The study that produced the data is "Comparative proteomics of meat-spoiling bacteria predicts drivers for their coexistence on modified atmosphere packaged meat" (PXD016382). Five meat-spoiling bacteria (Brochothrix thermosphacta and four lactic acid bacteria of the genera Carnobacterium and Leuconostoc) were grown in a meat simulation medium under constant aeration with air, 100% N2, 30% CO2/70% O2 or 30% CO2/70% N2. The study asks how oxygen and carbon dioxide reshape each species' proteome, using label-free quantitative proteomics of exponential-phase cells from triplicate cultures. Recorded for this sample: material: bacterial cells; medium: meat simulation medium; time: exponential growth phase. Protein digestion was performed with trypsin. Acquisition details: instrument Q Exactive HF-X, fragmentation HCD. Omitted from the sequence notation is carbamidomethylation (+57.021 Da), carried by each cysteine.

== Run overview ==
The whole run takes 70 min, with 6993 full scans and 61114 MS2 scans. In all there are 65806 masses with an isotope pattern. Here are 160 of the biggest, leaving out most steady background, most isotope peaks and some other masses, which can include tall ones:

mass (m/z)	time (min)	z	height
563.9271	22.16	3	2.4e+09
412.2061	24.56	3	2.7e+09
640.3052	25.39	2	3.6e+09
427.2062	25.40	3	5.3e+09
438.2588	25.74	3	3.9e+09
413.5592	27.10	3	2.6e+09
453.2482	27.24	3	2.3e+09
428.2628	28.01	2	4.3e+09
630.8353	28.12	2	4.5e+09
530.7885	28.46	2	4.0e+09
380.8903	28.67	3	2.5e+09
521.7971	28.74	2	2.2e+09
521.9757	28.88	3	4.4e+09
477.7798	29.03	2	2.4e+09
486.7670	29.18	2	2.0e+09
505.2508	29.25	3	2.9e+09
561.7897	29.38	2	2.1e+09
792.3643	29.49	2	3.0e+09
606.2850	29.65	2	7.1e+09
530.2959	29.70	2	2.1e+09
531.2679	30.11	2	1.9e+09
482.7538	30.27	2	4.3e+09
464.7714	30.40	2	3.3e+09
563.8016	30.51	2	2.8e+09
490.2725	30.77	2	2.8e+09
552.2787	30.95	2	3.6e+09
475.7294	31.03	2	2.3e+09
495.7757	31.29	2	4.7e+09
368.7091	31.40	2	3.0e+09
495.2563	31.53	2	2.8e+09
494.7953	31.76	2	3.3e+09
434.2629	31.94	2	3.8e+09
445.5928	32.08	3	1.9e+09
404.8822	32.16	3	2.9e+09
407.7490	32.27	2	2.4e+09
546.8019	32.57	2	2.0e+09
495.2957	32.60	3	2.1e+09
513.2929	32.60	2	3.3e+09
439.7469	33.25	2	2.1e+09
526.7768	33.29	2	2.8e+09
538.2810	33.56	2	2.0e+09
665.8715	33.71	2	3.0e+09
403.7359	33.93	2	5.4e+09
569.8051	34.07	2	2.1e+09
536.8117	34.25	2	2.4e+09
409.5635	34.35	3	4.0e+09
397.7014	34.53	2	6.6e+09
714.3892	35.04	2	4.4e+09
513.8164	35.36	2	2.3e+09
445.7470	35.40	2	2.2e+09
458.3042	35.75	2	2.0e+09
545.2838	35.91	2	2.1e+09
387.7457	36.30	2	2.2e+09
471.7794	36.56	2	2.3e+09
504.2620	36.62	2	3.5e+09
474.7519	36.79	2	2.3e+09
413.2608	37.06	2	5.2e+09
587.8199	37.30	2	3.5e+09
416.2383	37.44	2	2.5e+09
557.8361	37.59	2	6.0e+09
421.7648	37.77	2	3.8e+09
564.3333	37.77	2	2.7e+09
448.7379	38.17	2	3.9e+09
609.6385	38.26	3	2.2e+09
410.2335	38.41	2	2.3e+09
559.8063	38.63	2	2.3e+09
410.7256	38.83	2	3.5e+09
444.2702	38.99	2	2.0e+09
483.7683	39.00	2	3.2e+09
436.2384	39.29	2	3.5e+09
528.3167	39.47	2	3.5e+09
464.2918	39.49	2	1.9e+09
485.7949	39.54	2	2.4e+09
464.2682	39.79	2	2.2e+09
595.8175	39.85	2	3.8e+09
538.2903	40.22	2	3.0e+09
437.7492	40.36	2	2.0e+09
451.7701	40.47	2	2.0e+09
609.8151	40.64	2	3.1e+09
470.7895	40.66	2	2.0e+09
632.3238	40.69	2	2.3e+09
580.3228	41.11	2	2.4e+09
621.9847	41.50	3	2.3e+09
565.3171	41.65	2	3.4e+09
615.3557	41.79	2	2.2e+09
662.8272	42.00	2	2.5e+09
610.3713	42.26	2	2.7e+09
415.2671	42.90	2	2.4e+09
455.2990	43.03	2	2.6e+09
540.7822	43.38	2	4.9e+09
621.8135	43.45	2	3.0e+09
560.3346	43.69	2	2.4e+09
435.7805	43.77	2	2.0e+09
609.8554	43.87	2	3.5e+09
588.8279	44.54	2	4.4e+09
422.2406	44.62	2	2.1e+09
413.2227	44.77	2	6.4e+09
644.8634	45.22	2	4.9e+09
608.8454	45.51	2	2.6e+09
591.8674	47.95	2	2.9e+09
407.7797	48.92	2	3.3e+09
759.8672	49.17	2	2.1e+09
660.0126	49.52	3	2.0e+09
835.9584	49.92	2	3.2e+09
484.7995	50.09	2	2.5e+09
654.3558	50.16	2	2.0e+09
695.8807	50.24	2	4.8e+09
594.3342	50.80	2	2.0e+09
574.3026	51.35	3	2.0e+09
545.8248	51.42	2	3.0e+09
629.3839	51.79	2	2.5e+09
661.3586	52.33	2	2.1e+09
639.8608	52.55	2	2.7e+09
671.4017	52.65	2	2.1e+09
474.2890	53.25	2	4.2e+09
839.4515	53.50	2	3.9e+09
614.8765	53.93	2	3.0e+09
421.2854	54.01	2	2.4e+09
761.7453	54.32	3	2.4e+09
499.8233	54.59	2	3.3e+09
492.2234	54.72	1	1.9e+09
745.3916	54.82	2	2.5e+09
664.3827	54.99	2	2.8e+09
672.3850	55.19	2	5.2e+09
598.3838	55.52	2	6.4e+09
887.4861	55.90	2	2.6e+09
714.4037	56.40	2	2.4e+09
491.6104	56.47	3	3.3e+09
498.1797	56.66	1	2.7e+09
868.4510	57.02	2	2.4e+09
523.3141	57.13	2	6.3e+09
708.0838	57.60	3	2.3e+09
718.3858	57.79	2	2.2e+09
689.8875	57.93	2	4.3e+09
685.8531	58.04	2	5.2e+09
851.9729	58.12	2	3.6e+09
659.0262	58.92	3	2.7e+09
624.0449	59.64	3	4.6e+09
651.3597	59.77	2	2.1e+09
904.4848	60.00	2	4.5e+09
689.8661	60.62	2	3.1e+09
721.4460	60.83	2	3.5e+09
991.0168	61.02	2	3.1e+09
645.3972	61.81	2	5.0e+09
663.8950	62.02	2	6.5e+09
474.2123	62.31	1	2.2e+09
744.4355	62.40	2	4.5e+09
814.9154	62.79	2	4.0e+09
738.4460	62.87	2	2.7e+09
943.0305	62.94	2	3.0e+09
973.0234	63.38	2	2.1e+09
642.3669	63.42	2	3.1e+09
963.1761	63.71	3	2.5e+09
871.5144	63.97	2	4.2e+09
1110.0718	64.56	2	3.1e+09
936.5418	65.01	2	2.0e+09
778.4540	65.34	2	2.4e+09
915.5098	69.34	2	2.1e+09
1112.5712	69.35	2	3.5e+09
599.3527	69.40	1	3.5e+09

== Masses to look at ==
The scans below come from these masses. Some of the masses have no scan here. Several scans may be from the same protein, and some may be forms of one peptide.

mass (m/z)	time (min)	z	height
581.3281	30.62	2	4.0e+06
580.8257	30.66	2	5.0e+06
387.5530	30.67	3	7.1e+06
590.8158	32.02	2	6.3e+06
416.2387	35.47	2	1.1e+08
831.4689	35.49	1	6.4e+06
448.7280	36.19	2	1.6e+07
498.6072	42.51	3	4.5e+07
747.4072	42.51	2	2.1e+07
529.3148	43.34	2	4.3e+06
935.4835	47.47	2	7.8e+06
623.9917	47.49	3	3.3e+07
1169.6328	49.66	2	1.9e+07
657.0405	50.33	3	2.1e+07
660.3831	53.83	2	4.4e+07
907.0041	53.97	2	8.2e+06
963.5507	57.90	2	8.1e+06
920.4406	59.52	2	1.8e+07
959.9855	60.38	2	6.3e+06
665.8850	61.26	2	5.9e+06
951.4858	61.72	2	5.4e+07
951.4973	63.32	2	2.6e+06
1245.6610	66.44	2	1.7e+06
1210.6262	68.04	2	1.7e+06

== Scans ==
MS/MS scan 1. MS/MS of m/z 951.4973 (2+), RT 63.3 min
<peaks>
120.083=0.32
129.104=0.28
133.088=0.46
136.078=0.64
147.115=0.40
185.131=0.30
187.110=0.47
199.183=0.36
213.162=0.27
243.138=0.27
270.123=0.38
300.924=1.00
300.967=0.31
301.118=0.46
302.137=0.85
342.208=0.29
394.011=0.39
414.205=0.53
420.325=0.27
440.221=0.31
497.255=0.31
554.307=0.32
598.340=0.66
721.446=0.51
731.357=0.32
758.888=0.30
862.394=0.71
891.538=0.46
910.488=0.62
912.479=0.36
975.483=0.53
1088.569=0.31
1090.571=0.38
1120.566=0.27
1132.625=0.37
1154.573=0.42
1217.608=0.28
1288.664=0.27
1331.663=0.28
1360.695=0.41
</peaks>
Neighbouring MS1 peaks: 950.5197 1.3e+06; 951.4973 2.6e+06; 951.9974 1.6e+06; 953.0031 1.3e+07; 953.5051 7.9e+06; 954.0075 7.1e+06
Likeliest peptide: SVDVGINELIMAYNLHN
Probability correct: 90%
Alternatives: none
From: DUF2969 domain-containing protein (CKN69_01185, A0A2R7ZYF4)
Fragment assignments:
<peaks>
120.083=0.32 [unknown]
129.104=0.28 [unknown]
133.088=0.46 [unknown]
136.078=0.64 [imm. Y]
147.115=0.40 [unknown]
185.131=0.30 [unknown]
187.110=0.47 [b2]
199.183=0.36 [unknown]
213.162=0.27 [unknown]
243.138=0.27 [unknown]
270.123=0.38 [y2]
300.924=1.00 [unknown]
300.967=0.31 [unknown]
301.118=0.46 [unknown]
302.137=0.85 [b3]
342.208=0.29 [unknown]
394.011=0.39 [unknown]
414.205=0.53 [GINE internal]
420.325=0.27 [unknown]
440.221=0.31 [b5-H2O]
497.255=0.31 [y4]
554.307=0.32 [unknown]
598.340=0.66 [unknown]
721.446=0.51 [unknown]
731.357=0.32 [y6]
758.888=0.30 [unknown]
862.394=0.71 [y7]
891.538=0.46 [unknown]
910.488=0.62 [unknown]
912.479=0.36 [unknown]
975.483=0.53 [y8]
1088.569=0.31 [y9]
1090.571=0.38 [unknown]
1120.566=0.27 [unknown]
1132.625=0.37 [unknown]
1154.573=0.42 [b11-NH3]
1217.608=0.28 [y10]
1288.664=0.27 [unknown]
1331.663=0.28 [y11]
1360.695=0.41 [unknown]
</peaks>

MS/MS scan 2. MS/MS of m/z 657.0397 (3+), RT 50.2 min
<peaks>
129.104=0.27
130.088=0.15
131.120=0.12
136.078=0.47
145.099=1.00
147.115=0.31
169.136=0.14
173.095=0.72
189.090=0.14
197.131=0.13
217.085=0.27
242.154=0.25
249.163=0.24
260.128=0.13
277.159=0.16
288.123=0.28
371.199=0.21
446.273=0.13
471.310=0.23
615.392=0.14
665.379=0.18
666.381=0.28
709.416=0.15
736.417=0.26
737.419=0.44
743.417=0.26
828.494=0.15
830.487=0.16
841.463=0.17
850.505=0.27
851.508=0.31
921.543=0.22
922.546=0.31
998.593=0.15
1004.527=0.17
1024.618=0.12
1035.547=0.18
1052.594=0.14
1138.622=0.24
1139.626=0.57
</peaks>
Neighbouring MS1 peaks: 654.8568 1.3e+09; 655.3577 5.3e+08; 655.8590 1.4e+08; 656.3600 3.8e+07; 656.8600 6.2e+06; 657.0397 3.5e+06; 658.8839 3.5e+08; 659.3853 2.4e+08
Likeliest peptide: LQEIPGITIYGPTDPAKR
Probability correct: 90%
Alternatives: none
From: Cysteine desulfurase (MX635_10145, A0AAW8RCB9)
Fragment assignments:
<peaks>
129.104=0.27 [unknown]
130.088=0.15 [unknown]
131.120=0.12 [unknown]
136.078=0.47 [imm. Y]
145.099=1.00 [unknown]
147.115=0.31 [unknown]
169.136=0.14 [unknown]
173.095=0.72 [unknown]
189.090=0.14 [unknown]
197.131=0.13 [unknown]
217.085=0.27 [unknown]
242.154=0.25 [b2]
249.163=0.24 [unknown]
260.128=0.13 [unknown]
277.159=0.16 [unknown]
288.123=0.28 [unknown]
371.199=0.21 [b3]
446.273=0.13 [unknown]
471.310=0.23 [y4]
615.392=0.14 [unknown]
665.379=0.18 [unknown]
666.381=0.28 [y12^2]
709.416=0.15 [unknown]
736.417=0.26 [unknown]
737.419=0.44 [unknown]
743.417=0.26 [y14^2]
828.494=0.15 [unknown]
830.487=0.16 [unknown]
841.463=0.17 [y8]
850.505=0.27 [unknown]
851.508=0.31 [unknown]
921.543=0.22 [unknown]
922.546=0.31 [unknown]
998.593=0.15 [unknown]
1004.527=0.17 [y9]
1024.618=0.12 [unknown]
1035.547=0.18 [unknown]
1052.594=0.14 [unknown]
1138.622=0.24 [unknown]
1139.626=0.57 [unknown]
</peaks>

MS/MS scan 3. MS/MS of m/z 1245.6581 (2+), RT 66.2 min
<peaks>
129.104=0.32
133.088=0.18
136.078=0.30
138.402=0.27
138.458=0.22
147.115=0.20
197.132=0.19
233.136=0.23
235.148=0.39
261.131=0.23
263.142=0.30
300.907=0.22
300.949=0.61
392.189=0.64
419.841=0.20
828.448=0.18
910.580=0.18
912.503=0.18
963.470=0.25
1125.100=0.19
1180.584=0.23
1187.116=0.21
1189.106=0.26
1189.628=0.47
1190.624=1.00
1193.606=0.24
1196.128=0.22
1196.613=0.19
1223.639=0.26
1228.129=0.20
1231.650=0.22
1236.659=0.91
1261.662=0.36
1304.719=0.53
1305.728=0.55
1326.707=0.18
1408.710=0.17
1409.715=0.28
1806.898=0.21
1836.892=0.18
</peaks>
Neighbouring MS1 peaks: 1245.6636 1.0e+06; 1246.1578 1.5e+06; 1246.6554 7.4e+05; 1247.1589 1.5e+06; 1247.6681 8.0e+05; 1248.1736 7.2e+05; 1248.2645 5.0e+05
Likeliest peptide: unidentified

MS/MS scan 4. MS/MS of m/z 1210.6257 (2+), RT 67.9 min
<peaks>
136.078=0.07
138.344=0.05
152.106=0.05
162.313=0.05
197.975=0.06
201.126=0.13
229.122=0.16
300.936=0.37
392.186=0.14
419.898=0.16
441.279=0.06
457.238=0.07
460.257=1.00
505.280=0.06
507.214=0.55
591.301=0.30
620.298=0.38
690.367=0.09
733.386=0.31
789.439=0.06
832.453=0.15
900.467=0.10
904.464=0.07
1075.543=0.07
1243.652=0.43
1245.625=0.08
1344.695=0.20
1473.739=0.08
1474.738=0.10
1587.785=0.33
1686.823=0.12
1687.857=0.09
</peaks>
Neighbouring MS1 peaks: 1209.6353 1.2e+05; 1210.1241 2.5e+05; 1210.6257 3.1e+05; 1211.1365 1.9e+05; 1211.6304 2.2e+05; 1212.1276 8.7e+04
Likeliest peptide: DIYDILVNETPIEDVVMPTSR via the M+1 peak
Probability correct: 99%
Alternatives: none
From: Sporulation initiation inhibitor protein Soj (CKN69_02380, A0A2R8A417)
Fragment assignments:
<peaks>
136.078=0.07 [imm. Y]
138.344=0.05 [unknown]
152.106=0.05 [unknown]
162.313=0.05 [unknown]
197.975=0.06 [unknown]
201.126=0.13 [a2]
229.122=0.16 [b2]
300.936=0.37 [unknown]
392.186=0.14 [b3]
419.898=0.16 [unknown]
441.279=0.06 [DILV internal]
457.238=0.07 [IEDV internal]
460.257=1.00 [y4]
505.280=0.06 [unknown]
507.214=0.55 [b4]
591.301=0.30 [y5]
620.298=0.38 [b5]
690.367=0.09 [y6]
733.386=0.31 [b6]
789.439=0.06 [y7]
832.453=0.15 [b7]
900.467=0.10 [y16^2]
904.464=0.07 [y8]
1075.543=0.07 [b9]
1243.652=0.43 [y11]
1245.625=0.08 [unknown]
1344.695=0.20 [y12]
1473.739=0.08 [y13]
1474.738=0.10 [y13 M+1]
1587.785=0.33 [y14]
1686.823=0.12 [unknown]
1687.857=0.09 [unknown]
</peaks>

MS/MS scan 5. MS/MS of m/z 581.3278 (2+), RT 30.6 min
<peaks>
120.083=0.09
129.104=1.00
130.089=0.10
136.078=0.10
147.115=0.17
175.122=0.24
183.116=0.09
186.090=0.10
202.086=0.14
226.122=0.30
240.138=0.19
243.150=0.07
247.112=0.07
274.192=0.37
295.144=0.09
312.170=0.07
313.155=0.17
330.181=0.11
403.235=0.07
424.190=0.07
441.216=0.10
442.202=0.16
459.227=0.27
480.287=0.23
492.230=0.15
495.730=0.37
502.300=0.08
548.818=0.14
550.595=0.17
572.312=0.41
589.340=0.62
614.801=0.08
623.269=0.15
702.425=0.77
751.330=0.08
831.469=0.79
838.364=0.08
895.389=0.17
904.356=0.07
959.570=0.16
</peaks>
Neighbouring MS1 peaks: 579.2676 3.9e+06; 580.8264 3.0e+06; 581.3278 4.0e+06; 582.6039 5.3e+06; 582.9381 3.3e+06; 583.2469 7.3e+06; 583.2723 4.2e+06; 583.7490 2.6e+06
Likeliest peptide: SNKEISVEVR via the M+1 peak
Probability correct: 99%
Alternatives: none
From: DUF2969 domain-containing protein (CKN69_01185, A0A2R7ZYF4)
Fragment assignments:
<peaks>
120.083=0.09 [unknown]
129.104=1.00 [unknown]
130.089=0.10 [unknown]
136.078=0.10 [unknown]
147.115=0.17 [unknown]
175.122=0.24 [y1]
183.116=0.09 [unknown]
186.090=0.10 [unknown]
202.086=0.14 [b2]
226.122=0.30 [unknown]
240.138=0.19 [unknown]
243.150=0.07 [NK internal]
247.112=0.07 [unknown]
274.192=0.37 [y2]
295.144=0.09 [unknown]
312.170=0.07 [b3-H2O]
313.155=0.17 [b3-NH3]
330.181=0.11 [b3]
403.235=0.07 [y3]
424.190=0.07 [unknown]
441.216=0.10 [b4-H2O]
442.202=0.16 [b4-NH3]
459.227=0.27 [b4]
480.287=0.23 [y8^2]
492.230=0.15 [unknown]
495.730=0.37 [unknown]
502.300=0.08 [unknown]
548.818=0.14 [unknown]
550.595=0.17 [unknown]
572.312=0.41 [b5]
589.340=0.62 [y5]
614.801=0.08 [unknown]
623.269=0.15 [unknown]
702.425=0.77 [y6]
751.330=0.08 [unknown]
831.469=0.79 [y7]
838.364=0.08 [unknown]
895.389=0.17 [unknown]
904.356=0.07 [unknown]
959.570=0.16 [y8]
</peaks>

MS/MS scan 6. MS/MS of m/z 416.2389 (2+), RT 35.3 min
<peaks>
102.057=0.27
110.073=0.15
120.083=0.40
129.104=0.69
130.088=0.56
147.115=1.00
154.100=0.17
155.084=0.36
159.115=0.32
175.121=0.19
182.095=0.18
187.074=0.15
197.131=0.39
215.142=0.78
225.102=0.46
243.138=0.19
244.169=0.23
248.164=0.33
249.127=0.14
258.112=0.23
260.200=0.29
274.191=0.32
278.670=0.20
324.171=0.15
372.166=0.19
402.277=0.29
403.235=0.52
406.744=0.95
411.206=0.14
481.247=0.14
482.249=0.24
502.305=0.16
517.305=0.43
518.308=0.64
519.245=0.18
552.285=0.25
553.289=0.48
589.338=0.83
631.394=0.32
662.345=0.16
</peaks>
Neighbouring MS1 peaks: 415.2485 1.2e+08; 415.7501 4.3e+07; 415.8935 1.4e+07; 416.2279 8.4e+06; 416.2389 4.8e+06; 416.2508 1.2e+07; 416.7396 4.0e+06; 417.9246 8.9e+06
Likeliest peptide: EISVEVR
Probability correct: 98%
Alternatives: none
From: DUF2969 domain-containing protein (CKN69_01185, A0A2R7ZYF4)
Fragment assignments:
<peaks>
102.057=0.27 [a1]
110.073=0.15 [unknown]
120.083=0.40 [unknown]
129.104=0.69 [unknown]
130.088=0.56 [unknown]
147.115=1.00 [unknown]
154.100=0.17 [unknown]
155.084=0.36 [unknown]
159.115=0.32 [unknown]
175.121=0.19 [y1]
182.095=0.18 [unknown]
187.074=0.15 [unknown]
197.131=0.39 [unknown]
215.142=0.78 [a2]
225.102=0.46 [unknown]
243.138=0.19 [b2]
244.169=0.23 [unknown]
248.164=0.33 [unknown]
249.127=0.14 [unknown]
258.112=0.23 [unknown]
260.200=0.29 [unknown]
274.191=0.32 [y2]
278.670=0.20 [unknown]
324.171=0.15 [unknown]
372.166=0.19 [unknown]
402.277=0.29 [unknown]
403.235=0.52 [y3]
406.744=0.95 [unknown]
411.206=0.14 [unknown]
481.247=0.14 [unknown]
482.249=0.24 [unknown]
502.305=0.16 [y4]
517.305=0.43 [unknown]
518.308=0.64 [unknown]
519.245=0.18 [unknown]
552.285=0.25 [unknown]
553.289=0.48 [unknown]
589.338=0.83 [y5]
631.394=0.32 [unknown]
662.345=0.16 [unknown]
</peaks>

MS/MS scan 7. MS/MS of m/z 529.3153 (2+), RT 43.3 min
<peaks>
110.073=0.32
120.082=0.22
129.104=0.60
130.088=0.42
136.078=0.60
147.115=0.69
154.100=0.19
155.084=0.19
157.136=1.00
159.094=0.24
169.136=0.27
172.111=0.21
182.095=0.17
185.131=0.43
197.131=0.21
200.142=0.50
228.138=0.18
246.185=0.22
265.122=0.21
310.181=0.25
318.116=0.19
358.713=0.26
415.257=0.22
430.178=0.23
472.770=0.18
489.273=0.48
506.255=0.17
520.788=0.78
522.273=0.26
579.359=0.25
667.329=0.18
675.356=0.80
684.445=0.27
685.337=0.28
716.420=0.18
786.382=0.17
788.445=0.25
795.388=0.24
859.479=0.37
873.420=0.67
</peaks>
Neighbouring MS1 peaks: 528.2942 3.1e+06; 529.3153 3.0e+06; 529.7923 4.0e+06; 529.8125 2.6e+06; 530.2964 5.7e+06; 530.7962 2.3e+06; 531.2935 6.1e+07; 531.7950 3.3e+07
Likeliest peptide: no confident match

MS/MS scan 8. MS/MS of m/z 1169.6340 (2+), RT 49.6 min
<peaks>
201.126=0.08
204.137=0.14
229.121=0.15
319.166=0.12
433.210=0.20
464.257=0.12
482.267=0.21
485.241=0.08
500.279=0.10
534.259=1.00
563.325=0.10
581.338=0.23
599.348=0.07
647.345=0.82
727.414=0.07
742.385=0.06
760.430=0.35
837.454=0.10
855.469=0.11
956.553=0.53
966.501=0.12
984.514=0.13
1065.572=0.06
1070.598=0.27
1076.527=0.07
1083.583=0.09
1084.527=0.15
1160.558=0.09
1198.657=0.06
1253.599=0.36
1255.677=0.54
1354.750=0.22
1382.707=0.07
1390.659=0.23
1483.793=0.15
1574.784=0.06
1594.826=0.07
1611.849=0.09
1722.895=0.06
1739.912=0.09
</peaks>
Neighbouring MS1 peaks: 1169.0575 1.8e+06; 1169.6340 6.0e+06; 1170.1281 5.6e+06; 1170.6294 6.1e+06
Likeliest peptide: EVIGTVQQEVGQNPVIITNDGK
Probability correct: 99%
Alternatives: none
From: DUF2969 domain-containing protein (CKN69_01185, A0A2R7ZYF4)
Fragment assignments:
<peaks>
201.126=0.08 [a2]
204.137=0.14 [y2]
229.121=0.15 [b2]
319.166=0.12 [y3]
433.210=0.20 [y4]
464.257=0.12 [unknown]
482.267=0.21 [b5-H2O]
485.241=0.08 [VQQE internal]
500.279=0.10 [b5]
534.259=1.00 [y5]
563.325=0.10 [unknown]
581.338=0.23 [b6-H2O]
599.348=0.07 [b6]
647.345=0.82 [y6]
727.414=0.07 [b7]
742.385=0.06 [unknown]
760.430=0.35 [y7]
837.454=0.10 [b8-H2O]
855.469=0.11 [b8]
956.553=0.53 [y9]
966.501=0.12 [b9-H2O]
984.514=0.13 [b9]
1065.572=0.06 [b10-H2O]
1070.598=0.27 [y10]
1076.527=0.07 [unknown]
1083.583=0.09 [b10]
1084.527=0.15 [unknown]
1160.558=0.09 [unknown]
1198.657=0.06 [y11]
1253.599=0.36 [unknown]
1255.677=0.54 [y12]
1354.750=0.22 [y13]
1382.707=0.07 [b13]
1390.659=0.23 [unknown]
1483.793=0.15 [y14]
1574.784=0.06 [unknown]
1594.826=0.07 [y15-NH3]
1611.849=0.09 [y15]
1722.895=0.06 [y16-NH3]
1739.912=0.09 [y16]
</peaks>

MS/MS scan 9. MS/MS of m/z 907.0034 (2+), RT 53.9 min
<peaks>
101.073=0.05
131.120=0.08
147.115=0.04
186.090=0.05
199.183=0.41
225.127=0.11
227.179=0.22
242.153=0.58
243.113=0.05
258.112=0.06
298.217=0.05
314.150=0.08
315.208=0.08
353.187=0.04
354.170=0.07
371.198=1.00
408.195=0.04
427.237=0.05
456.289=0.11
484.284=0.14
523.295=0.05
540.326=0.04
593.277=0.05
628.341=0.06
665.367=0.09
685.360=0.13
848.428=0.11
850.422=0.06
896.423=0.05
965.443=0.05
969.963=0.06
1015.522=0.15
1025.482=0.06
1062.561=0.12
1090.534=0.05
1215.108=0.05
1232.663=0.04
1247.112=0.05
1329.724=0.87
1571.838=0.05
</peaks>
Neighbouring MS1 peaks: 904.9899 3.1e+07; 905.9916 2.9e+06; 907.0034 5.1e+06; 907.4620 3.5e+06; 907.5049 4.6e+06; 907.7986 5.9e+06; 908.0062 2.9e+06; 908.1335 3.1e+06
Relative to scan 2, this peptide measures about 156.11 Da lighter. The peaks in common include scan 2's b2 and b3. Moved by the same mass, divided by the ion's charge: that scan's y4 to 315.208 (y3 here), y8 to 685.360 (y7 here), y9 to 848.428 (y8 here), y14^2 to 665.367 (y13^2 here).
Likeliest peptide: LQEIPGITIYGPTDPAK
Probability correct: 99%
Alternatives: none
From: Cysteine desulfurase (MX635_10145, A0AAW8RCB9)
Fragment assignments:
<peaks>
101.073=0.05 [imm. Q]
131.120=0.08 [unknown]
147.115=0.04 [y1]
186.090=0.05 [unknown]
199.183=0.41 [unknown]
225.127=0.11 [b2-NH3]
227.179=0.22 [unknown]
242.153=0.58 [b2]
243.113=0.05 [unknown]
258.112=0.06 [QE internal]
298.217=0.05 [unknown]
314.150=0.08 [unknown]
315.208=0.08 [y3]
353.187=0.04 [b3-H2O]
354.170=0.07 [b3-NH3]
371.198=1.00 [b3]
408.195=0.04 [unknown]
427.237=0.05 [unknown]
456.289=0.11 [a4]
484.284=0.14 [b4]
523.295=0.05 [unknown]
540.326=0.04 [unknown]
593.277=0.05 [unknown]
628.341=0.06 [y6]
665.367=0.09 [y13^2]
685.360=0.13 [y7]
848.428=0.11 [y8]
850.422=0.06 [unknown]
896.423=0.05 [unknown]
965.443=0.05 [unknown]
969.963=0.06 [unknown]
1015.522=0.15 [unknown]
1025.482=0.06 [unknown]
1062.561=0.12 [y10]
1090.534=0.05 [unknown]
1215.108=0.05 [unknown]
1232.663=0.04 [y12]
1247.112=0.05 [unknown]
1329.724=0.87 [y13]
1571.838=0.05 [unknown]
</peaks>

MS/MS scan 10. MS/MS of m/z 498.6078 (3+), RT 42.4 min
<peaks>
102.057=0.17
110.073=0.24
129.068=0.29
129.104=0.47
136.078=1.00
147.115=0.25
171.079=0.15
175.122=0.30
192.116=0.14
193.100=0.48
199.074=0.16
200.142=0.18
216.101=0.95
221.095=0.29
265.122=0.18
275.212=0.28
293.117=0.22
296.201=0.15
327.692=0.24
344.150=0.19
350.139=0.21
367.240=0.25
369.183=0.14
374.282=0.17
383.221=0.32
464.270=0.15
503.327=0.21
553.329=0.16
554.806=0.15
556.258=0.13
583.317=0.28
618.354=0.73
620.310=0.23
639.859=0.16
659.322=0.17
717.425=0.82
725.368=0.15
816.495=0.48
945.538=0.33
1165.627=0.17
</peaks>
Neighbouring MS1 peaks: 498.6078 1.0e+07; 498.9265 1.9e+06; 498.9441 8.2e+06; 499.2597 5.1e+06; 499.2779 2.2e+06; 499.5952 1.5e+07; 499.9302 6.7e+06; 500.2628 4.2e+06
Likeliest peptide: TNLGYEVVDEVKK
Probability correct: 99%
Alternatives: none
From: Sporulation initiation inhibitor protein Soj (CKN69_02380, A0A2R8A417)
Fragment assignments:
<peaks>
102.057=0.17 [imm. E]
110.073=0.24 [unknown]
129.068=0.29 [unknown]
129.104=0.47 [y1-H2O]
136.078=1.00 [imm. Y]
147.115=0.25 [y1]
171.079=0.15 [unknown]
175.122=0.30 [unknown]
192.116=0.14 [unknown]
193.100=0.48 [GY-CO internal]
199.074=0.16 [b2-NH3]
200.142=0.18 [unknown]
216.101=0.95 [b2]
221.095=0.29 [GY internal]
265.122=0.18 [YE-CO internal]
275.212=0.28 [y2]
293.117=0.22 [YE internal]
296.201=0.15 [unknown]
327.692=0.24 [unknown]
344.150=0.19 [VDE internal]
350.139=0.21 [GYE internal]
367.240=0.25 [unknown]
369.183=0.14 [b4-NH3]
374.282=0.17 [y3]
383.221=0.32 [unknown]
464.270=0.15 [y8-H2O^2]
503.327=0.21 [y4]
553.329=0.16 [unknown]
554.806=0.15 [y9^2]
556.258=0.13 [unknown]
583.317=0.28 [y10^2]
618.354=0.73 [y5]
620.310=0.23 [unknown]
639.859=0.16 [y11^2]
659.322=0.17 [unknown]
717.425=0.82 [y6]
725.368=0.15 [unknown]
816.495=0.48 [y7]
945.538=0.33 [y8]
1165.627=0.17 [y10]
</peaks>

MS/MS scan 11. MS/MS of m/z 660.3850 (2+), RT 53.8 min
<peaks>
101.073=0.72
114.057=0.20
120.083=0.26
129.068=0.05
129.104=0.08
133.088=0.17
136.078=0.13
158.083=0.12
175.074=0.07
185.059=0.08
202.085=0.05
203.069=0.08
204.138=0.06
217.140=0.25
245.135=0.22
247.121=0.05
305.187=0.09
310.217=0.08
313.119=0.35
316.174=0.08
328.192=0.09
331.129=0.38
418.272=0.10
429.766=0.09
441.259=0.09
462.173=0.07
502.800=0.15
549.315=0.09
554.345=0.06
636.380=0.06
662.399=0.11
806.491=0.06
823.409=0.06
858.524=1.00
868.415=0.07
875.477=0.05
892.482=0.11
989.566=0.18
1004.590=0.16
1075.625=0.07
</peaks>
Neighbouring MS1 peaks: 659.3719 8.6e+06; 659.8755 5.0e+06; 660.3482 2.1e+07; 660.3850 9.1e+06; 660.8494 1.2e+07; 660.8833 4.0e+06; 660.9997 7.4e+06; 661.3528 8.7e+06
Likeliest peptide: MLAPTGIGVLYGK
Probability correct: 90%
Alternatives: none
From: Cysteine desulfurase (MX635_10145, A0AAW8RCB9)
Fragment assignments:
<peaks>
101.073=0.72 [unknown]
114.057=0.20 [unknown]
120.083=0.26 [unknown]
129.068=0.05 [unknown]
129.104=0.08 [y1-H2O]
133.088=0.17 [unknown]
136.078=0.13 [imm. Y]
158.083=0.12 [unknown]
175.074=0.07 [unknown]
185.059=0.08 [unknown]
202.085=0.05 [unknown]
203.069=0.08 [unknown]
204.138=0.06 [y2]
217.140=0.25 [a2]
245.135=0.22 [b2]
247.121=0.05 [unknown]
305.187=0.09 [unknown]
310.217=0.08 [unknown]
313.119=0.35 [unknown]
316.174=0.08 [b3]
328.192=0.09 [unknown]
331.129=0.38 [unknown]
418.272=0.10 [unknown]
429.766=0.09 [unknown]
441.259=0.09 [unknown]
462.173=0.07 [unknown]
502.800=0.15 [y10^2]
549.315=0.09 [unknown]
554.345=0.06 [unknown]
636.380=0.06 [y6]
662.399=0.11 [unknown]
806.491=0.06 [y8]
823.409=0.06 [unknown]
858.524=1.00 [unknown]
868.415=0.07 [unknown]
875.477=0.05 [unknown]
892.482=0.11 [unknown]
989.566=0.18 [unknown]
1004.590=0.16 [y10]
1075.625=0.07 [y11]
</peaks>
Further peaks fit a co-eluting peptide: DSQMPVLMLSAK (2+, m/z 660.34): b2 (203.069), y3 (305.187), b3 (331.129), y4 (418.272), b4 (462.173), y5 (549.315), y6 (662.399), y8 (858.524), y9 (989.566)

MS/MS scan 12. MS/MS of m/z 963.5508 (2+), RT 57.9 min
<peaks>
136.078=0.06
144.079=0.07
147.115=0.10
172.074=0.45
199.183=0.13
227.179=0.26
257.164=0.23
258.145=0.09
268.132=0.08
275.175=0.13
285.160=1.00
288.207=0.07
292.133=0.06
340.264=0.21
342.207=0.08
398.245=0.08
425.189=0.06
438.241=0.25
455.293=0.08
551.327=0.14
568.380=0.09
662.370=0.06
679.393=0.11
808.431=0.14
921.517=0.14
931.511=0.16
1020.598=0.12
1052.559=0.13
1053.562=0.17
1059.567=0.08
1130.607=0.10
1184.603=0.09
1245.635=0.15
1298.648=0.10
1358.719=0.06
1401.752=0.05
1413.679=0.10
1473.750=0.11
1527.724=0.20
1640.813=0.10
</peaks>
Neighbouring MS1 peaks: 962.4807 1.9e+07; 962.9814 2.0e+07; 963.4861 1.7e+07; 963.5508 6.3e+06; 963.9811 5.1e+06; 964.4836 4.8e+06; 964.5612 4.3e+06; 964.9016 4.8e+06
Likeliest peptide: ILLIDIDAQGNATSGLGVR
Probability correct: 90%
Alternatives: none
From: Sporulation initiation inhibitor protein Soj (CKN69_02380, A0A2R8A417)
Fragment assignments:
<peaks>
136.078=0.06 [unknown]
144.079=0.07 [unknown]
147.115=0.10 [unknown]
172.074=0.45 [unknown]
199.183=0.13 [a2]
227.179=0.26 [b2]
257.164=0.23 [y2-NH3]
258.145=0.09 [unknown]
268.132=0.08 [unknown]
275.175=0.13 [unknown]
285.160=1.00 [unknown]
288.207=0.07 [unknown]
292.133=0.06 [unknown]
340.264=0.21 [b3]
342.207=0.08 [LID internal]
398.245=0.08 [unknown]
425.189=0.06 [unknown]
438.241=0.25 [unknown]
455.293=0.08 [LLID internal]
551.327=0.14 [unknown]
568.380=0.09 [b5]
662.370=0.06 [unknown]
679.393=0.11 [unknown]
808.431=0.14 [unknown]
921.517=0.14 [unknown]
931.511=0.16 [y10]
1020.598=0.12 [unknown]
1052.559=0.13 [unknown]
1053.562=0.17 [unknown]
1059.567=0.08 [y11]
1130.607=0.10 [y12]
1184.603=0.09 [unknown]
1245.635=0.15 [y13]
1298.648=0.10 [unknown]
1358.719=0.06 [y14]
1401.752=0.05 [unknown]
1413.679=0.10 [unknown]
1473.750=0.11 [y15]
1527.724=0.20 [unknown]
1640.813=0.10 [unknown]
</peaks>
Further peaks fit a co-eluting peptide: NGLLNDNMMLEQLYQK (2+, m/z 962.48): y1 (147.115), b2 (172.074), y2 (275.175), b3 (285.160), b4 (398.245), y3 (438.241), y4 (551.327), y6 (808.431), y7 (921.517), y8 (1052.559)

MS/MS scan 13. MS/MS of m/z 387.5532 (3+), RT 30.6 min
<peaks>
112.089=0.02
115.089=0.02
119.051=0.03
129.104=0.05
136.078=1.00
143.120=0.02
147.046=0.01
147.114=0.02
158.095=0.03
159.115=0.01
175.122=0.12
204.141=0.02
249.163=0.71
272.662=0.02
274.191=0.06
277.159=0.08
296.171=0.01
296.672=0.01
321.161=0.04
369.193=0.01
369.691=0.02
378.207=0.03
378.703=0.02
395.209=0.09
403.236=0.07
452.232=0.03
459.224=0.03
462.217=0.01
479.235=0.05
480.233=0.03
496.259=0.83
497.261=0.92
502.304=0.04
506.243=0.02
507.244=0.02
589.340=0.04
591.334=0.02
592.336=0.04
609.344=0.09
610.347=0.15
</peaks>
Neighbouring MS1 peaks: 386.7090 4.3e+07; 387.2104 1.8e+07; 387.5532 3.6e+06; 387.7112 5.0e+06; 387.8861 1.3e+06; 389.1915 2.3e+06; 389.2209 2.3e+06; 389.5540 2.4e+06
Relative to scan 6, this peptide measures about 329.17 Da heavier. Recurring here: that scan's y1, y2, y3, y4 and y5.
Likeliest peptide: SNKEISVEVR
Probability correct: 90%
Alternatives: none
From: DUF2969 domain-containing protein (CKN69_01185, A0A2R7ZYF4)
Fragment assignments:
<peaks>
112.089=0.02 [imm. R-NH3]
115.089=0.02 [unknown]
119.051=0.03 [unknown]
129.104=0.05 [unknown]
136.078=1.00 [unknown]
143.120=0.02 [unknown]
147.046=0.01 [unknown]
147.114=0.02 [unknown]
158.095=0.03 [y1-NH3]
159.115=0.01 [unknown]
175.122=0.12 [y1]
204.141=0.02 [unknown]
249.163=0.71 [unknown]
272.662=0.02 [unknown]
274.191=0.06 [y2]
277.159=0.08 [unknown]
296.171=0.01 [unknown]
296.672=0.01 [unknown]
321.161=0.04 [unknown]
369.193=0.01 [unknown]
369.691=0.02 [unknown]
378.207=0.03 [unknown]
378.703=0.02 [unknown]
395.209=0.09 [unknown]
403.236=0.07 [y3]
452.232=0.03 [unknown]
459.224=0.03 [b4]
462.217=0.01 [unknown]
479.235=0.05 [unknown]
480.233=0.03 [unknown]
496.259=0.83 [unknown]
497.261=0.92 [unknown]
502.304=0.04 [y4]
506.243=0.02 [unknown]
507.244=0.02 [unknown]
589.340=0.04 [y5]
591.334=0.02 [unknown]
592.336=0.04 [unknown]
609.344=0.09 [unknown]
610.347=0.15 [unknown]
</peaks>

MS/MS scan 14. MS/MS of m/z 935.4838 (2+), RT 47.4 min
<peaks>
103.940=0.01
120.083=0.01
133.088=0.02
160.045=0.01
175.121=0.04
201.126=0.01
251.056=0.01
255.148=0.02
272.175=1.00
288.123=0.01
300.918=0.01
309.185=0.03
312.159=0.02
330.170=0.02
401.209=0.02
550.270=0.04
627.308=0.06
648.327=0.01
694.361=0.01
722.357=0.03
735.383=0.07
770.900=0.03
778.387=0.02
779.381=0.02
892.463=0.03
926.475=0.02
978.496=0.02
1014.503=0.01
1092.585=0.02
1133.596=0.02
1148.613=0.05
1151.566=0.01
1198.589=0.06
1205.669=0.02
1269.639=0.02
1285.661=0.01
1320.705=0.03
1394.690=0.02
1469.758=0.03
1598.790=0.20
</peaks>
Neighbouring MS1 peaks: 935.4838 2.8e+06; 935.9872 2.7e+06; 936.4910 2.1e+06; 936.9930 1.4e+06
Likeliest peptide: LSEAPSHGLSIIDYDPR
Probability correct: 99%
Alternatives: none
From: Sporulation initiation inhibitor protein Soj (CKN69_02380, A0A2R8A417)
Fragment assignments:
<peaks>
103.940=0.01 [unknown]
120.083=0.01 [unknown]
133.088=0.02 [unknown]
160.045=0.01 [unknown]
175.121=0.04 [y1]
201.126=0.01 [b2]
251.056=0.01 [unknown]
255.148=0.02 [y2-NH3]
272.175=1.00 [y2]
288.123=0.01 [SEA internal]
300.918=0.01 [unknown]
309.185=0.03 [unknown]
312.159=0.02 [b3-H2O]
330.170=0.02 [b3]
401.209=0.02 [b4]
550.270=0.04 [y4]
627.308=0.06 [unknown]
648.327=0.01 [unknown]
694.361=0.01 [a7]
722.357=0.03 [b7]
735.383=0.07 [y13^2]
770.900=0.03 [y14^2]
778.387=0.02 [y6]
779.381=0.02 [b8]
892.463=0.03 [b9]
926.475=0.02 [prec-H2O^2]
978.496=0.02 [y8]
1014.503=0.01 [unknown]
1092.585=0.02 [b11]
1133.596=0.02 [unknown]
1148.613=0.05 [y10]
1151.566=0.01 [unknown]
1198.589=0.06 [unknown]
1205.669=0.02 [b12]
1269.639=0.02 [unknown]
1285.661=0.01 [y11]
1320.705=0.03 [b13]
1394.690=0.02 [unknown]
1469.758=0.03 [y13]
1598.790=0.20 [b15]
</peaks>

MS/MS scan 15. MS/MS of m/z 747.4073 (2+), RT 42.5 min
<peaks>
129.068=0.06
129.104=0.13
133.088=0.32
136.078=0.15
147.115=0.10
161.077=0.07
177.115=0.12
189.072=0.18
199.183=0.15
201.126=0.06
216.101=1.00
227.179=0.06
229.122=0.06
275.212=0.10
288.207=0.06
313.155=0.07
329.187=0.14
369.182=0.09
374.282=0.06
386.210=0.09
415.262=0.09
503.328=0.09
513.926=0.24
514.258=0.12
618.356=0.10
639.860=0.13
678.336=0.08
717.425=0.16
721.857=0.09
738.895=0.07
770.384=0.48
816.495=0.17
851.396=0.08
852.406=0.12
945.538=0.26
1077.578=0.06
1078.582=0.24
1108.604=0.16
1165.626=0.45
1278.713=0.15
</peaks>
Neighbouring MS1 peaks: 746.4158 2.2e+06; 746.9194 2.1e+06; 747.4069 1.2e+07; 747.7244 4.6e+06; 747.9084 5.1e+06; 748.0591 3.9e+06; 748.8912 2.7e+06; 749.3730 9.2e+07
The same neutral mass as scan 10, at another charge and at about the same time. The peaks in common include scan 10's y3, y4, y5, y6, y7, y8, y10 and y11^2.
Likeliest peptide: TNLGYEVVDEVKK
Probability correct: 99%
Alternatives: none
From: Sporulation initiation inhibitor protein Soj (CKN69_02380, A0A2R8A417)
Fragment assignments:
<peaks>
129.068=0.06 [unknown]
129.104=0.13 [y1-H2O]
133.088=0.32 [unknown]
136.078=0.15 [imm. Y]
147.115=0.10 [y1]
161.077=0.07 [unknown]
177.115=0.12 [unknown]
189.072=0.18 [unknown]
199.183=0.15 [unknown]
201.126=0.06 [EV-CO internal]
216.101=1.00 [b2]
227.179=0.06 [unknown]
229.122=0.06 [EV internal]
275.212=0.10 [y2]
288.207=0.06 [unknown]
313.155=0.07 [unknown]
329.187=0.14 [b3]
369.182=0.09 [b4-NH3]
374.282=0.06 [y3]
386.210=0.09 [b4]
415.262=0.09 [unknown]
503.328=0.09 [y4]
513.926=0.24 [unknown]
514.258=0.12 [unknown]
618.356=0.10 [y5]
639.860=0.13 [y11^2]
678.336=0.08 [unknown]
717.425=0.16 [y6]
721.857=0.09 [unknown]
738.895=0.07 [prec-NH3^2]
770.384=0.48 [unknown]
816.495=0.17 [y7]
851.396=0.08 [unknown]
852.406=0.12 [unknown]
945.538=0.26 [y8]
1077.578=0.06 [unknown]
1078.582=0.24 [unknown]
1108.604=0.16 [y9]
1165.626=0.45 [y10]
1278.713=0.15 [y11]
</peaks>

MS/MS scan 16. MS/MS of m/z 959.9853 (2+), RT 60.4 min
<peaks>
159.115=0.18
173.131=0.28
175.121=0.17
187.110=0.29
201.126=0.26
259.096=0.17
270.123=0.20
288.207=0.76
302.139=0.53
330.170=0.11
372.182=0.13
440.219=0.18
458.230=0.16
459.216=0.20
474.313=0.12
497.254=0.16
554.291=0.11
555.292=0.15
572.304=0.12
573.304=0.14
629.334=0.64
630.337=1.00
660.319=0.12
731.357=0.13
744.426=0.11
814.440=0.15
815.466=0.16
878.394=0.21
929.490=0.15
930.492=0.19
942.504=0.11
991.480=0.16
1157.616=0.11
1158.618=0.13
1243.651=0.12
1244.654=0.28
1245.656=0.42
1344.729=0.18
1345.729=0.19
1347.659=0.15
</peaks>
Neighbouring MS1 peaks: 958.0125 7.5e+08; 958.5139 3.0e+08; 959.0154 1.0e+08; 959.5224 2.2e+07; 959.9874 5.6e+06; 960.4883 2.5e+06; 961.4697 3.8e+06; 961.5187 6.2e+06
Likeliest peptide: SVDVGINELIM[Oxidation]AYNLHN via the M+1 peak
Probability correct: 99%
Alternatives: none
From: DUF2969 domain-containing protein (CKN69_01185, A0A2R7ZYF4)
Fragment assignments:
<peaks>
159.115=0.18 [a2]
173.131=0.28 [unknown]
175.121=0.17 [unknown]
187.110=0.29 [b2]
201.126=0.26 [unknown]
259.096=0.17 [unknown]
270.123=0.20 [y2]
288.207=0.76 [unknown]
302.139=0.53 [b3]
330.170=0.11 [unknown]
372.182=0.13 [unknown]
440.219=0.18 [b5-H2O]
458.230=0.16 [b5]
459.216=0.20 [unknown]
474.313=0.12 [unknown]
497.254=0.16 [y4]
554.291=0.11 [unknown]
555.292=0.15 [unknown]
572.304=0.12 [unknown]
573.304=0.14 [unknown]
629.334=0.64 [unknown]
630.337=1.00 [unknown]
660.319=0.12 [y5]
731.357=0.13 [y6]
744.426=0.11 [unknown]
814.440=0.15 [unknown]
815.466=0.16 [unknown]
878.394=0.21 [y7]
929.490=0.15 [unknown]
930.492=0.19 [unknown]
942.504=0.11 [unknown]
991.480=0.16 [y8]
1157.616=0.11 [unknown]
1158.618=0.13 [unknown]
1243.651=0.12 [unknown]
1244.654=0.28 [unknown]
1245.656=0.42 [unknown]
1344.729=0.18 [unknown]
1345.729=0.19 [unknown]
1347.659=0.15 [y11]
</peaks>

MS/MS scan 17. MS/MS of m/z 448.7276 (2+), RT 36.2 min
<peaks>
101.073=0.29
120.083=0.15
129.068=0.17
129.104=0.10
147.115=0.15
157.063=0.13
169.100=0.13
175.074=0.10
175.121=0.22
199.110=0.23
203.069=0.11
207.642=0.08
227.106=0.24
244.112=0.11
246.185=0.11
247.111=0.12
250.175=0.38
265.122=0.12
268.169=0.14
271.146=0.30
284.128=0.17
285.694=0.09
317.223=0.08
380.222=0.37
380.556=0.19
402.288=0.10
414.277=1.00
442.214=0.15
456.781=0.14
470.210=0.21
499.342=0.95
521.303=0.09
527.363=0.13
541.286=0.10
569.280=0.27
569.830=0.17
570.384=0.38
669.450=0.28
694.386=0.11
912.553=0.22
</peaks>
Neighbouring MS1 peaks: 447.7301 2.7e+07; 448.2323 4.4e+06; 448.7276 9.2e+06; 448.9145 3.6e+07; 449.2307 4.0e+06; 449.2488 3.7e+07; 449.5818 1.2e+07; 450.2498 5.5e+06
Likeliest peptide: SDADTFIK
Probability correct: 90%
Alternatives: none
From: Cysteine desulfurase (MX635_10145, A0AAW8RCB9)
Fragment assignments:
<peaks>
101.073=0.29 [unknown]
120.083=0.15 [imm. F]
129.068=0.17 [unknown]
129.104=0.10 [unknown]
147.115=0.15 [y1]
157.063=0.13 [unknown]
169.100=0.13 [unknown]
175.074=0.10 [a2]
175.121=0.22 [unknown]
199.110=0.23 [unknown]
203.069=0.11 [b2]
207.642=0.08 [unknown]
227.106=0.24 [unknown]
244.112=0.11 [unknown]
246.185=0.11 [unknown]
247.111=0.12 [unknown]
250.175=0.38 [unknown]
265.122=0.12 [unknown]
268.169=0.14 [unknown]
271.146=0.30 [unknown]
284.128=0.17 [unknown]
285.694=0.09 [unknown]
317.223=0.08 [unknown]
380.222=0.37 [unknown]
380.556=0.19 [unknown]
402.288=0.10 [unknown]
414.277=1.00 [unknown]
442.214=0.15 [unknown]
456.781=0.14 [unknown]
470.210=0.21 [unknown]
499.342=0.95 [unknown]
521.303=0.09 [unknown]
527.363=0.13 [unknown]
541.286=0.10 [unknown]
569.280=0.27 [unknown]
569.830=0.17 [unknown]
570.384=0.38 [unknown]
669.450=0.28 [unknown]
694.386=0.11 [y6]
912.553=0.22 [unknown]
</peaks>

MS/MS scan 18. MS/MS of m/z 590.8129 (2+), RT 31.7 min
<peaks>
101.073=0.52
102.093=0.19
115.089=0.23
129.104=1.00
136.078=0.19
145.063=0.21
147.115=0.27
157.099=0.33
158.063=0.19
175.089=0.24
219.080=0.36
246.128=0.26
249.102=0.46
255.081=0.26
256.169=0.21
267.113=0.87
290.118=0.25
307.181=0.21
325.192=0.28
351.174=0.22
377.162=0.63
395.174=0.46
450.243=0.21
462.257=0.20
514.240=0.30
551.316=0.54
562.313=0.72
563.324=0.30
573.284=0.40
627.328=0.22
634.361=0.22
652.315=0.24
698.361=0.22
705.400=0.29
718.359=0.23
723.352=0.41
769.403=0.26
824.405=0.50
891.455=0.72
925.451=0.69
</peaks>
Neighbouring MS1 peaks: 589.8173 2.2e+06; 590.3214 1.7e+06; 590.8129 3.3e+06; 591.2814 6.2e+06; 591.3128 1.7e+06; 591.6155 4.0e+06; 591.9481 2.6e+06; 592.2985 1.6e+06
Likeliest peptide: GVVTTANYEAR
Probability correct: 99%
Alternatives: none
From: DNA polymerase IV (dinB, A0A2R8A219)
Fragment assignments:
<peaks>
101.073=0.52 [unknown]
102.093=0.19 [unknown]
115.089=0.23 [unknown]
129.104=1.00 [a2]
136.078=0.19 [imm. Y]
145.063=0.21 [unknown]
147.115=0.27 [unknown]
157.099=0.33 [b2]
158.063=0.19 [unknown]
175.089=0.24 [unknown]
219.080=0.36 [unknown]
246.128=0.26 [unknown]
249.102=0.46 [unknown]
255.081=0.26 [unknown]
256.169=0.21 [b3]
267.113=0.87 [unknown]
290.118=0.25 [unknown]
307.181=0.21 [unknown]
325.192=0.28 [unknown]
351.174=0.22 [unknown]
377.162=0.63 [unknown]
395.174=0.46 [unknown]
450.243=0.21 [unknown]
462.257=0.20 [unknown]
514.240=0.30 [unknown]
551.316=0.54 [unknown]
562.313=0.72 [unknown]
563.324=0.30 [unknown]
573.284=0.40 [unknown]
627.328=0.22 [unknown]
634.361=0.22 [unknown]
652.315=0.24 [y5]
698.361=0.22 [unknown]
705.400=0.29 [unknown]
718.359=0.23 [unknown]
723.352=0.41 [y6]
769.403=0.26 [unknown]
824.405=0.50 [y7]
891.455=0.72 [unknown]
925.451=0.69 [y8]
</peaks>
Further peaks fit a co-eluting peptide: GSQDDKGPAM[Oxidation]AALYGM[Oxidation]K (3+, m/z 591.28): b2 (145.063), y1 (147.115), y3 (351.174), y4 (514.240), y5 (627.328), y6 (698.361), y7 (769.403)

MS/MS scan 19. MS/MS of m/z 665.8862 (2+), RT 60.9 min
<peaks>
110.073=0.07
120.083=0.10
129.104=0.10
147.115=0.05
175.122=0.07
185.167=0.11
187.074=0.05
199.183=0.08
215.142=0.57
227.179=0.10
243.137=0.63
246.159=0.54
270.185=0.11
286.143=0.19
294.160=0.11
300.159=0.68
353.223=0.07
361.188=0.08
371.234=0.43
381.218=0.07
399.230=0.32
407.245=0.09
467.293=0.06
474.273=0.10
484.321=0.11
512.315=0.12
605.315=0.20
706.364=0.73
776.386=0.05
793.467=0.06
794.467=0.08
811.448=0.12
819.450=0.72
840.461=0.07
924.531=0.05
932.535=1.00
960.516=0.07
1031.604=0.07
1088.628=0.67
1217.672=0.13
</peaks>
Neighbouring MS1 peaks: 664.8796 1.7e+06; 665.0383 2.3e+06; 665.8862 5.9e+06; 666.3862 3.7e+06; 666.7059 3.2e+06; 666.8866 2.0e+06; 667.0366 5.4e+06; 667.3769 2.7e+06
Likeliest peptide: IEGVLLTMLDAR
Probability correct: 99%
Alternatives: none
From: Sporulation initiation inhibitor protein Soj (CKN69_02380, A0A2R8A417)
Fragment assignments:
<peaks>
110.073=0.07 [unknown]
120.083=0.10 [unknown]
129.104=0.10 [unknown]
147.115=0.05 [unknown]
175.122=0.07 [y1]
185.167=0.11 [unknown]
187.074=0.05 [EG internal]
199.183=0.08 [LL-CO internal]
215.142=0.57 [a2]
227.179=0.10 [LL internal]
243.137=0.63 [b2]
246.159=0.54 [y2]
270.185=0.11 [GVL internal]
286.143=0.19 [EGV internal]
294.160=0.11 [unknown]
300.159=0.68 [b3]
353.223=0.07 [unknown]
361.188=0.08 [y3]
371.234=0.43 [a4]
381.218=0.07 [b4-H2O]
399.230=0.32 [b4]
407.245=0.09 [unknown]
467.293=0.06 [unknown]
474.273=0.10 [y4]
484.321=0.11 [a5]
512.315=0.12 [b5]
605.315=0.20 [y5]
706.364=0.73 [y6]
776.386=0.05 [unknown]
793.467=0.06 [unknown]
794.467=0.08 [unknown]
811.448=0.12 [unknown]
819.450=0.72 [y7]
840.461=0.07 [unknown]
924.531=0.05 [unknown]
932.535=1.00 [y8]
960.516=0.07 [unknown]
1031.604=0.07 [y9]
1088.628=0.67 [y10]
1217.672=0.13 [y11]
</peaks>

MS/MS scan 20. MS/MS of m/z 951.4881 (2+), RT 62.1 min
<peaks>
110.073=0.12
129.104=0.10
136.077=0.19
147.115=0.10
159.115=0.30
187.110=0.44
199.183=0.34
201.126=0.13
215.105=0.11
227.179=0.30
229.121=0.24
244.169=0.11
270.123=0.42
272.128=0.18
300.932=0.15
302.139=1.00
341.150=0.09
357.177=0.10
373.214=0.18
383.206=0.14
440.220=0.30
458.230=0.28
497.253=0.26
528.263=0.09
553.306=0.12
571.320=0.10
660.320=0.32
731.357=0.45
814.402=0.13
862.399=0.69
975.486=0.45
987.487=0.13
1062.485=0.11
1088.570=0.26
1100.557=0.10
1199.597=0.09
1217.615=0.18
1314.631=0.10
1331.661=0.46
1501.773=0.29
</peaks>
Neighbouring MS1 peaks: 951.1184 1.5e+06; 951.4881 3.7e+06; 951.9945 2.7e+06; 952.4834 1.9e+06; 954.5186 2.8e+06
Same precursor as scan 1. The peaks in common include scan 1's y2, y4, y6, y7, y8, y9, y10 and y11.
Likeliest peptide: SVDVGINELIMAYNLHN
Probability correct: 99%
Alternatives: none
From: DUF2969 domain-containing protein (CKN69_01185, A0A2R7ZYF4)
Fragment assignments:
<peaks>
110.073=0.12 [imm. H]
129.104=0.10 [unknown]
136.077=0.19 [imm. Y]
147.115=0.10 [unknown]
159.115=0.30 [a2]
187.110=0.44 [b2]
199.183=0.34 [LI-CO internal]
201.126=0.13 [unknown]
215.105=0.11 [VD internal]
227.179=0.30 [LI internal]
229.121=0.24 [unknown]
244.169=0.11 [unknown]
270.123=0.42 [y2]
272.128=0.18 [DVG internal]
300.932=0.15 [unknown]
302.139=1.00 [b3]
341.150=0.09 [unknown]
357.177=0.10 [unknown]
373.214=0.18 [unknown]
383.206=0.14 [y3]
440.220=0.30 [b5-H2O]
458.230=0.28 [b5]
497.253=0.26 [y4]
528.263=0.09 [YNLH internal]
553.306=0.12 [b6-H2O]
571.320=0.10 [b6]
660.320=0.32 [y5]
731.357=0.45 [y6]
814.402=0.13 [b8]
862.399=0.69 [y7]
975.486=0.45 [y8]
987.487=0.13 [unknown]
1062.485=0.11 [unknown]
1088.570=0.26 [y9]
1100.557=0.10 [unknown]
1199.597=0.09 [y10-H2O]
1217.615=0.18 [y10]
1314.631=0.10 [y11-NH3]
1331.661=0.46 [y11]
1501.773=0.29 [y13]
</peaks>

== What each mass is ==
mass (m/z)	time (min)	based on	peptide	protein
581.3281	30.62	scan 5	SNKEISVEVR via the M+1 peak	DUF2969 domain-containing protein (A0A2R7ZYF4)
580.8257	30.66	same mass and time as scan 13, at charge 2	SNKEISVEVR	DUF2969 domain-containing protein (A0A2R7ZYF4)
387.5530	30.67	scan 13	SNKEISVEVR	DUF2969 domain-containing protein (A0A2R7ZYF4)
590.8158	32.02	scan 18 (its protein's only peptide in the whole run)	GVVTTANYEAR	dinB (rests on one peptide)
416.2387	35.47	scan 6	EISVEVR	DUF2969 domain-containing protein (A0A2R7ZYF4)
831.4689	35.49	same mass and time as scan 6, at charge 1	EISVEVR	DUF2969 domain-containing protein (A0A2R7ZYF4)
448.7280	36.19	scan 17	SDADTFIK	Cysteine desulfurase (A0AAW8RCB9)
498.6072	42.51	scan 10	TNLGYEVVDEVKK	Sporulation initiation inhibitor protein Soj (A0A2R8A417)
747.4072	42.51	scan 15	TNLGYEVVDEVKK	Sporulation initiation inhibitor protein Soj (A0A2R8A417)
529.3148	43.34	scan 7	unassigned	-
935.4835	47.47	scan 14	LSEAPSHGLSIIDYDPR	Sporulation initiation inhibitor protein Soj (A0A2R8A417)
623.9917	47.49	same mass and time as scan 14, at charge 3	LSEAPSHGLSIIDYDPR	Sporulation initiation inhibitor protein Soj (A0A2R8A417)
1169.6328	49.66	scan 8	EVIGTVQQEVGQNPVIITNDGK	DUF2969 domain-containing protein (A0A2R7ZYF4)
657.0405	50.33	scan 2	LQEIPGITIYGPTDPAKR	Cysteine desulfurase (A0AAW8RCB9)
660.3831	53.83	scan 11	MLAPTGIGVLYGK	Cysteine desulfurase (A0AAW8RCB9)
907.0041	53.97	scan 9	LQEIPGITIYGPTDPAK	Cysteine desulfurase (A0AAW8RCB9)
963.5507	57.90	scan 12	ILLIDIDAQGNATSGLGVR	Sporulation initiation inhibitor protein Soj (A0A2R8A417)
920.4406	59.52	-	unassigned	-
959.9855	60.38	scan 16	SVDVGINELIM[Oxidation]AYNLHN via the M+1 peak	DUF2969 domain-containing protein (A0A2R7ZYF4)
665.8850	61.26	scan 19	IEGVLLTMLDAR	Sporulation initiation inhibitor protein Soj (A0A2R8A417)
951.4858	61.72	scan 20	SVDVGINELIMAYNLHN	DUF2969 domain-containing protein (A0A2R7ZYF4)
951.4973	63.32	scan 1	SVDVGINELIMAYNLHN	DUF2969 domain-containing protein (A0A2R7ZYF4)
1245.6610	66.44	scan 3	unassigned	-
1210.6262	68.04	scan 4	DIYDILVNETPIEDVVMPTSR via the M+1 peak	Sporulation initiation inhibitor protein Soj (A0A2R8A417)

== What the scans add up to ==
- Scans 1, 5, 6, 8, 13, 16 and 20: 4 peptides of DUF2969 domain-containing protein (CKN69_01185, A0A2R7ZYF4). These scans cover residues 4-13, 32-53 and 59-75 of its 75 residues.
- Scans 2, 9, 11 and 17: 4 peptides of Cysteine desulfurase (MX635_10145, A0AAW8RCB9). These scans cover residues 225-237, 314-331 and 389-396 of its 410 residues.
- Scans 4, 10, 12, 14, 15 and 19: 5 peptides of Sporulation initiation inhibitor protein Soj (CKN69_02380, A0A2R8A417). These scans cover residues 34-52, 59-79, 178-202 and 219-235 of its 254 residues.